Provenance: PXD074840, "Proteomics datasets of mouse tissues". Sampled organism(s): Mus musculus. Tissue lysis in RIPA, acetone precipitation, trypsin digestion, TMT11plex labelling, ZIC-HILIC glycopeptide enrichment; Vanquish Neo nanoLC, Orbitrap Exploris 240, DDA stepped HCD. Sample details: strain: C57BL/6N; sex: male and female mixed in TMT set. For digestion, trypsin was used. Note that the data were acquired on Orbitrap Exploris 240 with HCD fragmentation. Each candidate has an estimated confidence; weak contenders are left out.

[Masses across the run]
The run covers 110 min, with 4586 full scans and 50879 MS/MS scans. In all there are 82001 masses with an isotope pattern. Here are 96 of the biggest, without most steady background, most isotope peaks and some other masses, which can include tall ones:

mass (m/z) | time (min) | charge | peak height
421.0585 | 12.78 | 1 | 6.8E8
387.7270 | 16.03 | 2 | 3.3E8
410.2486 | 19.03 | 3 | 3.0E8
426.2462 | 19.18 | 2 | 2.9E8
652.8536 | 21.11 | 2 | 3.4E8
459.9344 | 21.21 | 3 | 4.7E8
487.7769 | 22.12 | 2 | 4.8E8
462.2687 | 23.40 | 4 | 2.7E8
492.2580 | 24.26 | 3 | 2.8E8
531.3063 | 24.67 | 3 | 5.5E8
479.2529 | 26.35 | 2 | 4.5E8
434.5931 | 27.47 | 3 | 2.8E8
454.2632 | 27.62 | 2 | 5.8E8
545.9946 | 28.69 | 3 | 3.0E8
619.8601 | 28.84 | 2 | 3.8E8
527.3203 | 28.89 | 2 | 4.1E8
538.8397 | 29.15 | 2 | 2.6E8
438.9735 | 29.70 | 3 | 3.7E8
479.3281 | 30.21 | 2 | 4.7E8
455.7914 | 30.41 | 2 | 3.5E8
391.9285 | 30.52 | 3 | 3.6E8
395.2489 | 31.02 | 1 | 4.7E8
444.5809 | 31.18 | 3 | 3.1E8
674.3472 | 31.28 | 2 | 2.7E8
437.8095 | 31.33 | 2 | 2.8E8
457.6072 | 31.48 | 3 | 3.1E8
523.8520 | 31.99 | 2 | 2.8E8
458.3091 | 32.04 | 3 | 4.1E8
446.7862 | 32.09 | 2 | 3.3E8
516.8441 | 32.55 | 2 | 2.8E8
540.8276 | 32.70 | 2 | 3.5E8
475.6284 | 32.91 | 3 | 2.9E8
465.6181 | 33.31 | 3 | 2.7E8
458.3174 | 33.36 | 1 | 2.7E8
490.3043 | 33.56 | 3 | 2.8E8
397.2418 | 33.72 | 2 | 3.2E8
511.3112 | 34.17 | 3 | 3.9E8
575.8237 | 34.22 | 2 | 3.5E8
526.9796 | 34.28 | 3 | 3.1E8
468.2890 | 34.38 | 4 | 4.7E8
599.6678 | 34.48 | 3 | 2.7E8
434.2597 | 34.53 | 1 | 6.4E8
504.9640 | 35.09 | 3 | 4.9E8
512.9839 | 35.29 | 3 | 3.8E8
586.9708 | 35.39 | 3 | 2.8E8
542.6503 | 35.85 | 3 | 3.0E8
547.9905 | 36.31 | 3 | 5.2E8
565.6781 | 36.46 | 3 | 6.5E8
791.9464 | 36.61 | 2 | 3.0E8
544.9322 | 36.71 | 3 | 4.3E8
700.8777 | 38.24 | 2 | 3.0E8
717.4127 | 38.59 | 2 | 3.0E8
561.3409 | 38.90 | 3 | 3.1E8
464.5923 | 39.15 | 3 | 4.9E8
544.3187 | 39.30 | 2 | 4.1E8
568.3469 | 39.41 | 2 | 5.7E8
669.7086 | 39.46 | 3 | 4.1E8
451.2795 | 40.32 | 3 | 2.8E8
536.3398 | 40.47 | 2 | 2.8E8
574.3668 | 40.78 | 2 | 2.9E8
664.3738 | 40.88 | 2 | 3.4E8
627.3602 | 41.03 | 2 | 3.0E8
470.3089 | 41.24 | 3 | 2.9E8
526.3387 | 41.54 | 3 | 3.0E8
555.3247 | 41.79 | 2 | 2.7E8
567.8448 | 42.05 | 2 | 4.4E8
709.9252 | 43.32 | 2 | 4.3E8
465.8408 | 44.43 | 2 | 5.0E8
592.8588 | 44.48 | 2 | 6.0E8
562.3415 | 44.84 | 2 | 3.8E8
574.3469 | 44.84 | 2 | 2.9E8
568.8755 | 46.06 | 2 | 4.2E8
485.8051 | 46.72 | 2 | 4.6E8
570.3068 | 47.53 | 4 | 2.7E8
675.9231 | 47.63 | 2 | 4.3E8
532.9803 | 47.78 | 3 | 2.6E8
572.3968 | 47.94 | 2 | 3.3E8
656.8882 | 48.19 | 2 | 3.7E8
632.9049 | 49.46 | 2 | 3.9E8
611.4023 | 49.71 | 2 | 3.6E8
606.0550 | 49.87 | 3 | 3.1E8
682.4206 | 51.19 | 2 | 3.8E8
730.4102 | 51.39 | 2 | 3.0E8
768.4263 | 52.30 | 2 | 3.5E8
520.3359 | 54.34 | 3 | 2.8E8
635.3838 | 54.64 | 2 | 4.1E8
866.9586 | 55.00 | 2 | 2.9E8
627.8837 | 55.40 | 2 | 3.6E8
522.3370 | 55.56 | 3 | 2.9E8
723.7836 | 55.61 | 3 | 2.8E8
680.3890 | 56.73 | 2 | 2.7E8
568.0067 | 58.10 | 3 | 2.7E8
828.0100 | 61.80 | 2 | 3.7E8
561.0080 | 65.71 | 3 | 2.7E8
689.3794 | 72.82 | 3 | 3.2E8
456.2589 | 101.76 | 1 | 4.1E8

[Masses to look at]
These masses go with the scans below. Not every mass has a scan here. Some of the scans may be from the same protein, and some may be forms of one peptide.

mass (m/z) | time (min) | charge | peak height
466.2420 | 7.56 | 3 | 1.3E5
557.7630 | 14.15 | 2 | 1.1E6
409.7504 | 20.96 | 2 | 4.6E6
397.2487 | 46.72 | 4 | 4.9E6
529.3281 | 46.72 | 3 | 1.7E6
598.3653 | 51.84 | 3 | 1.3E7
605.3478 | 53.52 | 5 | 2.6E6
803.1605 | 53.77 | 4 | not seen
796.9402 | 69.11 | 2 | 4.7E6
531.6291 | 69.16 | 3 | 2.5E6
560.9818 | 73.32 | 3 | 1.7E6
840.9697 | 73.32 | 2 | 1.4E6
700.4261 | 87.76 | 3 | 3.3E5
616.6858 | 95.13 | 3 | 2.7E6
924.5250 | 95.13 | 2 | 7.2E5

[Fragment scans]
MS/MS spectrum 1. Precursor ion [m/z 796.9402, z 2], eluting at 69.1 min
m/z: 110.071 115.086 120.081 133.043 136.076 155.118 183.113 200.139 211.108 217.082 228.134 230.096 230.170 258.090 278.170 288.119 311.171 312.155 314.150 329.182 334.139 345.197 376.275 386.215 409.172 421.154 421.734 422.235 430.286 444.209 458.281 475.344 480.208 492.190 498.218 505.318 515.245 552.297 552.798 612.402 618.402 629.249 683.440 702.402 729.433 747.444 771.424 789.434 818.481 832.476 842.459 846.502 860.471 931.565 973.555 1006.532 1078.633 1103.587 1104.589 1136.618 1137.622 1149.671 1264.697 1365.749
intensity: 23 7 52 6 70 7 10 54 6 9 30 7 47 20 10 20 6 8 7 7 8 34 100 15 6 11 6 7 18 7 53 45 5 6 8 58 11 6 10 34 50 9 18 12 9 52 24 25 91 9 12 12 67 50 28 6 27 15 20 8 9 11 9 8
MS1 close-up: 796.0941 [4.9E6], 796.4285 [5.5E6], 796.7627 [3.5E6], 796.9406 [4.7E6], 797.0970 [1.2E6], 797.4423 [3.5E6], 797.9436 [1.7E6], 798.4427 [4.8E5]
Suggested sequence: NLTDAFLAEIEK[TMT6plex]
Conf.: 99%
What each peak is: 120.081 [immonium F], 200.139 [a2], 211.108 [b2-NH3], 217.082 [int. TD], 228.134 [b2], 230.170 [whole tag], 288.119 [int. TDA], 311.171 [b3-H2O], 312.155 [b3-NH3], 329.182 [b3], 334.139 [int. DAF], 376.275 [y1], 444.209 [b4], 498.218 [b5-NH3], 505.318 [y2], 515.245 [b5], 618.402 [y3], 729.433 [y4-H2O], 747.444 [y4], 818.481 [y5], 931.565 [y6], 1078.633 [y7], 1149.671 [y8], 1264.697 [y9], 1365.749 [y10]

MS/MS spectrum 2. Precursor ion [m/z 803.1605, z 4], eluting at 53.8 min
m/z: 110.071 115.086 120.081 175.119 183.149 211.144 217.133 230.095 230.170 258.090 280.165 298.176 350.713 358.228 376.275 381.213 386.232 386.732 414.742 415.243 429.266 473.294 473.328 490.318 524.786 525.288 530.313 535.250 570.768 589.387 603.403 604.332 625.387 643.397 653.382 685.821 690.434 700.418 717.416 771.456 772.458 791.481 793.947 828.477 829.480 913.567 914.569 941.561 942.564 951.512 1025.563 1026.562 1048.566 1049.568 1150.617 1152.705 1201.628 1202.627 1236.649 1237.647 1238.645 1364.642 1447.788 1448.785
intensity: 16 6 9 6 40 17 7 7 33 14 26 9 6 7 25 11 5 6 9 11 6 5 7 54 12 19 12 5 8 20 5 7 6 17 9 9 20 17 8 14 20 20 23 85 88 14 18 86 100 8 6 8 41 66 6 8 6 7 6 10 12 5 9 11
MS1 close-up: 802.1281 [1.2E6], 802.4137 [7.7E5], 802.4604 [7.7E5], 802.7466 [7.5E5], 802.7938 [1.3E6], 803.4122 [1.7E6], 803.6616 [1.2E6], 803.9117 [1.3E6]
Suggested sequence: [TMT6plex]-EANHLC[Carbamidomethyl]DAFTAQAGQPINPNPMLNK[TMT6plex]
Conf.: 60%
What each peak is: 110.071 [immonium H], 120.081 [immonium F], 230.170 [whole tag], 376.275 [y1], 473.294 [y2-NH3], 490.318 [y2], 535.250 [b7^2], 570.768 [b8^2], 603.403 [y3], 685.821 [b10-H2O^2], 717.416 [y4-NH3], 1025.563 [y7-NH3]

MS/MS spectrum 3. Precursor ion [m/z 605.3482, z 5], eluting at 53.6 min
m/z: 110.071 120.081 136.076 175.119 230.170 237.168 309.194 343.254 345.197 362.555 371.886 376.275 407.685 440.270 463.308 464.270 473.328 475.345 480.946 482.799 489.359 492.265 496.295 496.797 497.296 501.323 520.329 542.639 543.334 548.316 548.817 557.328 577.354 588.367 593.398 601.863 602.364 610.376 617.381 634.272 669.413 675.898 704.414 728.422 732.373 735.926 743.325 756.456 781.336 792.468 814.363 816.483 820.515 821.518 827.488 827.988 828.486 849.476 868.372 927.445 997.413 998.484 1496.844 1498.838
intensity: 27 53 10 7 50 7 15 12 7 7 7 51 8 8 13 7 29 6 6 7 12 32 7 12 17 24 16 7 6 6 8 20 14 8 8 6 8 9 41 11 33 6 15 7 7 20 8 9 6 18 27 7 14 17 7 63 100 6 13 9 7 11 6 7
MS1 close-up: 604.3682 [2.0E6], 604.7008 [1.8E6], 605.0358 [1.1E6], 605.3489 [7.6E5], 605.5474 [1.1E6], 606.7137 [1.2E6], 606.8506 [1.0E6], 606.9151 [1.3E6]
Suggested sequence: [TMT6plex]-EYK[TMT6plex]PHLVDQGAMLLNVSGHVK[TMT6plex]
Conf.: 90%
What each peak is: 110.071 [immonium H], 136.076 [immonium Y], 230.170 [whole tag], 371.886 [b5^3], 376.275 [y1], 440.270 [b3^2], 475.345 [y2], 480.946 [b8^3], 542.639 [b10^3], 548.316 [b5-H2O^2], 548.817 [b5-NH3^2], 557.328 [b5^2], 756.456 [y5]

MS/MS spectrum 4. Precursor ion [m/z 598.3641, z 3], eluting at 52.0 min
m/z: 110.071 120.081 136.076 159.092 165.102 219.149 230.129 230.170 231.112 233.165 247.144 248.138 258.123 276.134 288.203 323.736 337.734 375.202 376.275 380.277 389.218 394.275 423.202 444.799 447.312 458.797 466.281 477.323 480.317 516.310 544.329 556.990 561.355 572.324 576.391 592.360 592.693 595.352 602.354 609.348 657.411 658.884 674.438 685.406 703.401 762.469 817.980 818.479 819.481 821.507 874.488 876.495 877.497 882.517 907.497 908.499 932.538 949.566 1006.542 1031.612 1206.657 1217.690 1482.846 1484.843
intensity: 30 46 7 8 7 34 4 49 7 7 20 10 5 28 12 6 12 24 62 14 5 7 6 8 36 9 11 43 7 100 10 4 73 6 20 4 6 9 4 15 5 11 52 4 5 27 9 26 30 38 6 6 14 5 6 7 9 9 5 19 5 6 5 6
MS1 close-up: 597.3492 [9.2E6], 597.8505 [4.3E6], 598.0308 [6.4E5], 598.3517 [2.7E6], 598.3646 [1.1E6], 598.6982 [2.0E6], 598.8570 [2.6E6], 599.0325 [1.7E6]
Suggested sequence: [TMT6plex]-K[TMT6plex]SLEDWVTK[TMT6plex]
Conf.: 99%
What each peak is: 159.092 [immonium W], 230.170 [whole tag], 337.734 [b2^2], 376.275 [y1], 394.275 [b3^2], 458.797 [b4^2], 477.323 [y2], 516.310 [b5^2], 576.391 [y3], 592.360 [parent-H2O^3], 592.693 [parent-NH3^3], 609.348 [b6^2], 658.884 [b7^2], 762.469 [y4], 877.497 [y5], 1006.542 [y6], 1031.612 [b5], 1206.657 [y8], 1217.690 [b6]

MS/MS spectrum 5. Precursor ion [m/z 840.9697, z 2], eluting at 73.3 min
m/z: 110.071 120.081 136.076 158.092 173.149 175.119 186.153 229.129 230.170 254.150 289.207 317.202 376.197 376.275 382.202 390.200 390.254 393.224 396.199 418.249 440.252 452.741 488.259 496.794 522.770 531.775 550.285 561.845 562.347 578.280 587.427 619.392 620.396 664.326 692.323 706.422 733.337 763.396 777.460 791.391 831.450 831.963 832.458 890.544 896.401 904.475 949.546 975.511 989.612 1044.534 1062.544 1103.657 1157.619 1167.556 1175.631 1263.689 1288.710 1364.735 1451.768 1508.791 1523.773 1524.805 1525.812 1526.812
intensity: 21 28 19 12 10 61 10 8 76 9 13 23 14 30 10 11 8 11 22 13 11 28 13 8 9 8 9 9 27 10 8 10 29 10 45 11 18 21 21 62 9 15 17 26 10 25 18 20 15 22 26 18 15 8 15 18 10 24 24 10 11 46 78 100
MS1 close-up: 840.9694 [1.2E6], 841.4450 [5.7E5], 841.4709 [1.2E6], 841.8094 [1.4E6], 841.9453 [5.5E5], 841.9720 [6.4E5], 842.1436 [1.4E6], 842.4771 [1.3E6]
Suggested sequence: [TMT6plex]-STC[Carbamidomethyl]NVIASLIFAR
Conf.: 99%
What each peak is: 120.081 [immonium F], 158.092 [y1-NH3], 175.119 [y1], 229.129 [y2-NH3], 230.170 [whole tag], 289.207 [a1], 317.202 [b1], 376.197 [y3-NH3], 390.254 [a2], 393.224 [y3], 418.249 [b2], 550.285 [a3], 578.280 [b3], 619.392 [y5], 664.326 [a4], 692.323 [b4], 706.422 [y6], 763.396 [a5], 777.460 [y7], 791.391 [b5], 831.963 [parent-H2O^2], 832.458 [parent-NH3^2], 890.544 [y8], 904.475 [b6], 975.511 [b7], 989.612 [y9], 1044.534 [b8-H2O], 1062.544 [b8], 1103.657 [y10], 1157.619 [b9-H2O], 1175.631 [b9], 1263.689 [y11], 1288.710 [b10], 1364.735 [y12]

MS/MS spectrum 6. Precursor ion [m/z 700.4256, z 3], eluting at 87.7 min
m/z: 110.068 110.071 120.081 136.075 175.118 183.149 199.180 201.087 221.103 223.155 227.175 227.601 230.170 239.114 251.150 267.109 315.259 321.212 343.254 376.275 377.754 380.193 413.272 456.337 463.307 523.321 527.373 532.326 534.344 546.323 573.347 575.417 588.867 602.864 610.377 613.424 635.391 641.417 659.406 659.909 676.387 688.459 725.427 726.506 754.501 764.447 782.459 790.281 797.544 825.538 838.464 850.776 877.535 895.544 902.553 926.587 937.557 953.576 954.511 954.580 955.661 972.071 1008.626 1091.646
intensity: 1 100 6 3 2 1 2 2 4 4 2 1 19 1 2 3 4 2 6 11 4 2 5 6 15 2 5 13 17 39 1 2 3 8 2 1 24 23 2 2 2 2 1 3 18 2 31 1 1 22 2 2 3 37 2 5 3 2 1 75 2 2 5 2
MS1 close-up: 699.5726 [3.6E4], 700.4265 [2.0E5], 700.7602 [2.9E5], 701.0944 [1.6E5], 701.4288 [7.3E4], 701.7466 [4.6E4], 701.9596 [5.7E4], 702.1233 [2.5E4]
Suggested sequence: [TMT6plex]-LIANLAEHILFTASK[TMT6plex]
Conf.: 99%
What each peak is: 110.071 [immonium H], 120.081 [immonium F], 199.180 [int. IL-CO], 201.087 [int. AE], 223.155 [y2-H2O^2], 227.175 [int. IL], 230.170 [whole tag], 239.114 [int. EH-CO], 251.150 [int. HI], 267.109 [int. EH], 315.259 [a1], 343.254 [b1], 376.275 [y1], 380.193 [int. EHI], 456.337 [b2], 463.307 [y2], 527.373 [b3], 534.344 [y3], 546.323 [b8^2], 573.347 [y8^2], 602.864 [b9^2], 613.424 [a4], 635.391 [y4], 641.417 [b4], 659.406 [b10^2], 659.909 [b10^2 iso1], 726.506 [a5], 754.501 [b5], 764.447 [y5-H2O], 782.459 [y5], 797.544 [a6], 825.538 [b6], 877.535 [y6-H2O], 895.544 [y6], 926.587 [a7], 937.557 [b7-NH3], 954.580 [b7], 1008.626 [y7], 1091.646 [b8]

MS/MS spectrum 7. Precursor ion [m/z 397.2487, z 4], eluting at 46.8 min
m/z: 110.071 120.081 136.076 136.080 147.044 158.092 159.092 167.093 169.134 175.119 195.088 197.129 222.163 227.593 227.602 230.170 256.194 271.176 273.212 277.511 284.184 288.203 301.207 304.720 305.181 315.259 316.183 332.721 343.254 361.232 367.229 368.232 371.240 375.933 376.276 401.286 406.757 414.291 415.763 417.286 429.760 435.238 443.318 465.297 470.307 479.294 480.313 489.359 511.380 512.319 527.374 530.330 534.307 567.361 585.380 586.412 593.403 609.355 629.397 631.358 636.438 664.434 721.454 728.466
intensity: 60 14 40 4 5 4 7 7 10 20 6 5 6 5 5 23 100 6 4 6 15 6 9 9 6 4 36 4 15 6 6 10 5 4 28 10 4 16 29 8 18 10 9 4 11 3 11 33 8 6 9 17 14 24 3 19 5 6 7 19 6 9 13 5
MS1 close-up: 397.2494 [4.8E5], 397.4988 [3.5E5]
Suggested sequence: [TMT6plex]-ALLHGHVVELLR
Conf.: 99%
What each peak is: 110.071 [immonium H], 158.092 [y1-NH3], 175.119 [y1], 230.170 [whole tag], 271.176 [y2-NH3], 273.212 [a1], 288.203 [y2], 301.207 [b1], 332.721 [b4^2], 361.232 [b5^2], 401.286 [y3], 414.291 [b2], 429.760 [b6^2], 479.294 [b7^2], 512.319 [y4-H2O], 527.374 [b3], 530.330 [y4], 629.397 [y5], 636.438 [a4], 664.434 [b4], 721.454 [b5], 728.466 [y6]

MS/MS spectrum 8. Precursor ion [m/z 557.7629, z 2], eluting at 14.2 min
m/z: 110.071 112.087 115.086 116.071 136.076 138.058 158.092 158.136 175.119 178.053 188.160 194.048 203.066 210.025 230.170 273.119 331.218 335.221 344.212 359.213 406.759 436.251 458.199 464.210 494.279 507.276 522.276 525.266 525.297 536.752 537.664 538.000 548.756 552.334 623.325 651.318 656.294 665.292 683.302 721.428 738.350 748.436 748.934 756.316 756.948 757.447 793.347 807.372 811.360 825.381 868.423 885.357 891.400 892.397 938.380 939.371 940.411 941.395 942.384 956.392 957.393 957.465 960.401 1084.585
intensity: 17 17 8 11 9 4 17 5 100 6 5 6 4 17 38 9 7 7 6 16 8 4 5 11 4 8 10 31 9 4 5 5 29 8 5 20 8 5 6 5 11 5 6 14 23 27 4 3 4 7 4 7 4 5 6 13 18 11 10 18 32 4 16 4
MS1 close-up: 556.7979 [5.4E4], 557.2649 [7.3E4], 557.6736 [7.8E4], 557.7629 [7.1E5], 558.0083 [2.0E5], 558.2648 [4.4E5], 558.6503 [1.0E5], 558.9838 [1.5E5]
Suggested sequence: [TMT6plex]-EYESSDR
Conf.: 99%
What each peak is: 112.087 [immonium R-NH3], 136.076 [immonium Y], 158.092 [y1-NH3], 175.119 [y1], 230.170 [whole tag], 273.119 [y2-NH3], 331.218 [a1], 359.213 [b1], 464.210 [y4], 494.279 [a2], 522.276 [b2], 548.756 [parent-H2O^2], 623.325 [a3], 651.318 [b3], 738.350 [b4], 756.316 [y6], 807.372 [b5-H2O], 825.381 [b5], 940.411 [b6]

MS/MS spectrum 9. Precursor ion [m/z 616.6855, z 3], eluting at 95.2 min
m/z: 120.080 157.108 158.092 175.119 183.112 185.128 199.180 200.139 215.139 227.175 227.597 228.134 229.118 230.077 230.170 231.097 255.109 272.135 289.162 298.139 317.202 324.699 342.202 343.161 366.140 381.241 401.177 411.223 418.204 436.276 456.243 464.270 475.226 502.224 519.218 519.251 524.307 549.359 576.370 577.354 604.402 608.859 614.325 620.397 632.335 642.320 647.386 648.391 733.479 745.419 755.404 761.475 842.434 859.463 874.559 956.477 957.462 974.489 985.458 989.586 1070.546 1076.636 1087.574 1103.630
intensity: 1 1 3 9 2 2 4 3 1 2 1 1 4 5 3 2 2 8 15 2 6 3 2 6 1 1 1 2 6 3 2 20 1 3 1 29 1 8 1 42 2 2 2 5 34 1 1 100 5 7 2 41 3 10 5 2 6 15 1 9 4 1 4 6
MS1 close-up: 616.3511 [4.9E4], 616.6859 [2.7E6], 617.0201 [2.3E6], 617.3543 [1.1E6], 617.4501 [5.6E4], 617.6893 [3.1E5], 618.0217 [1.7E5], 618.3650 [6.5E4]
Suggested sequence: [TMT6plex]-SFIAILDNLLTENR
Conf.: 99%
What each peak is: 120.080 [immonium F], 157.108 [y1-H2O], 158.092 [y1-NH3], 175.119 [y1], 185.128 [int. IA], 199.180 [int. IL-CO], 200.139 [int. NL-CO], 215.139 [int. LT], 227.175 [int. IL], 228.134 [int. NL], 229.118 [int. LD], 230.077 [int. DN], 230.170 [whole tag], 231.097 [int. TE], 272.135 [y2-NH3], 289.162 [y2], 317.202 [b1], 342.202 [int. ILD], 343.161 [int. LDN], 401.177 [y3-NH3], 418.204 [y3], 436.276 [a2], 456.243 [int. ILDN], 464.270 [b2], 502.224 [y4-NH3], 519.251 [y4], 549.359 [a3], 577.354 [b3], 614.325 [y5-H2O], 620.397 [a4], 632.335 [y5], 648.391 [b4], 733.479 [a5], 745.419 [y6], 761.475 [b5], 842.434 [y7-NH3], 859.463 [y7], 874.559 [b6], 956.477 [y8-H2O], 957.462 [y8-NH3], 974.489 [y8], 989.586 [b7], 1070.546 [y9-NH3], 1087.574 [y9], 1103.630 [b8]

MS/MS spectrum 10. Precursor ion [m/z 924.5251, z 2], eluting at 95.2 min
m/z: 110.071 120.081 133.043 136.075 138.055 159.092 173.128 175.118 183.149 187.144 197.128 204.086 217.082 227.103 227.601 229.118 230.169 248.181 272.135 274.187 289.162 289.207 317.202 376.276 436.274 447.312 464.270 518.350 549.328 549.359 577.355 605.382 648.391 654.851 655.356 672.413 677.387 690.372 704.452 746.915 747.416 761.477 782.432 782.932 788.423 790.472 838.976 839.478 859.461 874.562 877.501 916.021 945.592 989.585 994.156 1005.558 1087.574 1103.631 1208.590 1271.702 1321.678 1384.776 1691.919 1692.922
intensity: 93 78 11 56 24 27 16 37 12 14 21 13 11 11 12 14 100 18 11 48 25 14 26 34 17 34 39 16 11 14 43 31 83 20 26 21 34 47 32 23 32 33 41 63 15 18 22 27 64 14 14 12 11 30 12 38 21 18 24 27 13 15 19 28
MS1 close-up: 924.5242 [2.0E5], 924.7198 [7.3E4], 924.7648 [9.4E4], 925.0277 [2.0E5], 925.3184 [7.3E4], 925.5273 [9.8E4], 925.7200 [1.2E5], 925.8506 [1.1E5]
Same neutral mass as scan 9, at another charge and at about the same time. Shared peaks include scan 9's b5, b6, b7, b8, y1, y2, y7 and y9.
Suggested sequence: [TMT6plex]-SFIAILDNLLTENR
Conf.: 99%
What each peak is: 120.081 [immonium F], 175.118 [y1], 230.169 [whole tag], 272.135 [y2-NH3], 289.162 [y2], 289.207 [a1], 317.202 [b1], 436.274 [a2], 464.270 [b2], 549.359 [a3], 577.355 [b3], 648.391 [b4], 761.477 [b5], 859.461 [y7], 874.562 [b6], 989.585 [b7], 1087.574 [y9], 1103.631 [b8], 1271.702 [y11], 1384.776 [y12]

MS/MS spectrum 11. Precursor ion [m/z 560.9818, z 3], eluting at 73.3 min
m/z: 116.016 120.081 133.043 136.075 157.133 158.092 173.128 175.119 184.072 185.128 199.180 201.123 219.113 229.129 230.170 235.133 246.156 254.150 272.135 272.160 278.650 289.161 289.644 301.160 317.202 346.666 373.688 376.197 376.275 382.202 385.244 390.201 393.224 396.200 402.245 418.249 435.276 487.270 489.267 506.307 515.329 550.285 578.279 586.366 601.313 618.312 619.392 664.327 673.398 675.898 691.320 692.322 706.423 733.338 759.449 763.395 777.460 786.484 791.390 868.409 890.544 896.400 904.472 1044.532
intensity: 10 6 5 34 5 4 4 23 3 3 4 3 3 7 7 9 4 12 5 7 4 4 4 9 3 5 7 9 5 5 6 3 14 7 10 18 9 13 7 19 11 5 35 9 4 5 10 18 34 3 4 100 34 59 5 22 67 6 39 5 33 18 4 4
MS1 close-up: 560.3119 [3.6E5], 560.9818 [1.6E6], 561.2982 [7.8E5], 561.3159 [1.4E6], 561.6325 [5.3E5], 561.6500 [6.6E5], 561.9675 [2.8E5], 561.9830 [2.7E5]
Same neutral mass as scan 5, in a different charge state and at about the same time. Recurring here: that scan's b5, b6, y1, y3, y5, y6, y7 and y8.
Suggested sequence: [TMT6plex]-STC[Carbamidomethyl]NVIASLIFAR
Conf.: 99%
What each peak is: 120.081 [immonium F], 133.043 [immonium C(cam)], 157.133 [int. IA-CO], 158.092 [y1-NH3], 173.128 [int. SL-CO], 175.119 [y1], 185.128 [int. IA], 201.123 [int. SL], 219.113 [int. FA], 229.129 [y2-NH3], 230.170 [whole tag], 246.156 [y2], 254.150 [int. IAS-H2O], 272.160 [int. IAS], 317.202 [b1], 376.197 [y3-NH3], 385.244 [int. IASL], 393.224 [y3], 418.249 [b2], 506.307 [y4], 550.285 [a3], 578.279 [b3], 619.392 [y5], 664.327 [a4], 692.322 [b4], 706.423 [y6], 759.449 [y7-H2O], 763.395 [a5], 777.460 [y7], 791.390 [b5], 890.544 [y8], 904.472 [b6], 1044.532 [b8-H2O]

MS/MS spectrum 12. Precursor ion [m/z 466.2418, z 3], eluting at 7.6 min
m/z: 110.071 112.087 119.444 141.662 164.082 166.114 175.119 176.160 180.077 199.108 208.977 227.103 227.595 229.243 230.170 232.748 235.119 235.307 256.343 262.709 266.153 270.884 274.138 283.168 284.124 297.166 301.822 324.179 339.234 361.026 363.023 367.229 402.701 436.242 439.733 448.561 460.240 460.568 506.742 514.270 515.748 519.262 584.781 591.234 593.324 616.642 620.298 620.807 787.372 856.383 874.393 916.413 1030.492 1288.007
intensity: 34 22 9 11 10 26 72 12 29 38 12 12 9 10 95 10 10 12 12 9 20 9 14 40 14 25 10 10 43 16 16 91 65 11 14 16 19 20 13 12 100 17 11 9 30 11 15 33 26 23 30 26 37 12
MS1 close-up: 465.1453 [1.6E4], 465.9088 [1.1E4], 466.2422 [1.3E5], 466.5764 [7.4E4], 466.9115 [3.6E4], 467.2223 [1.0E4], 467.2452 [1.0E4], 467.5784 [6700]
Suggested sequence: [TMT6plex]-HPEGSEAERR
Conf.: 95%
What each peak is: 110.071 [immonium H], 112.087 [immonium R-NH3], 166.114 [y2^2], 175.119 [y1], 199.108 [int. PE-CO], 227.103 [int. PE], 230.170 [whole tag], 266.153 [y4^2], 284.124 [int. PEG], 297.166 [b3^2], 339.234 [a1], 367.229 [b1], 402.701 [y7^2], 460.240 [parent-H2O^3], 460.568 [parent-NH3^3], 506.742 [y9-H2O^2], 514.270 [y4-NH3], 515.748 [y9^2], 593.324 [b3], 787.372 [y7-NH3], 916.413 [y8-NH3], 1030.492 [y9]

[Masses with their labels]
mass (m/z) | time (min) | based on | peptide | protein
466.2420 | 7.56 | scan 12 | [TMT6plex]-HPEGSEAERR | Tgm1
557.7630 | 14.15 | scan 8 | [TMT6plex]-EYESSDR | Tgm1
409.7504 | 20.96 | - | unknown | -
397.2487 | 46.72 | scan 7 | [TMT6plex]-ALLHGHVVELLR | Gpam
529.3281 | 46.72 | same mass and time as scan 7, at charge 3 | [TMT6plex]-ALLHGHVVELLR | Gpam
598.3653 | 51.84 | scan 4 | [TMT6plex]-K[TMT6plex]SLEDWVTK[TMT6plex] | Cyp2d9 (or a close relative)
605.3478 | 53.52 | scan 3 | [TMT6plex]-EYK[TMT6plex]PHLVDQGAMLLNVSGHVK[TMT6plex] | Tgm1
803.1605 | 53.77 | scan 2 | [TMT6plex]-EANHLC[Carbamidomethyl]DAFTAQAGQPINPNPMLNK[TMT6plex] (uncertain) | Cyp2d9, if the peptide is right
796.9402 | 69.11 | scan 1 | NLTDAFLAEIEK[TMT6plex] | Cyp2d9 (or a close relative)
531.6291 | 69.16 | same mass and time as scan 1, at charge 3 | NLTDAFLAEIEK[TMT6plex] | Cyp2d9 (or a close relative)
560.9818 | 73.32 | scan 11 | [TMT6plex]-STC[Carbamidomethyl]NVIASLIFAR | Cyp2d9
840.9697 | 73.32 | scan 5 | [TMT6plex]-STC[Carbamidomethyl]NVIASLIFAR | Cyp2d9
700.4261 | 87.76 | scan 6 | [TMT6plex]-LIANLAEHILFTASK[TMT6plex] | Gpam
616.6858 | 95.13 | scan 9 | [TMT6plex]-SFIAILDNLLTENR | Cyp2d9
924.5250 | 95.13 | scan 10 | [TMT6plex]-SFIAILDNLLTENR | Cyp2d9

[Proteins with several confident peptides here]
- Scans 1, 4, 5, 9, 10 and 11: 4 peptides of Cytochrome P450 2D9 (Cyp2d9, P11714). These scans cover residues 150-158, 184-196, 249-262 and 273-284 of its 504 residues. 2 of the peptides could also come from a close relative. Scan 2 may belong here too.
- Scans 3, 8 and 12: 3 peptides of Protein-glutamine gamma-glutamyltransferase K (Tgm1, Q9JLF6). These scans cover residues 155-161, 545-554 and 653-673 of its 815 residues.
- Scans 6 and 7: 2 peptides of Glycerol-3-phosphate acyltransferase 1, mitochondrial (Gpam, Q61586). These scans cover residues 294-305 and 464-478 of its 827 residues.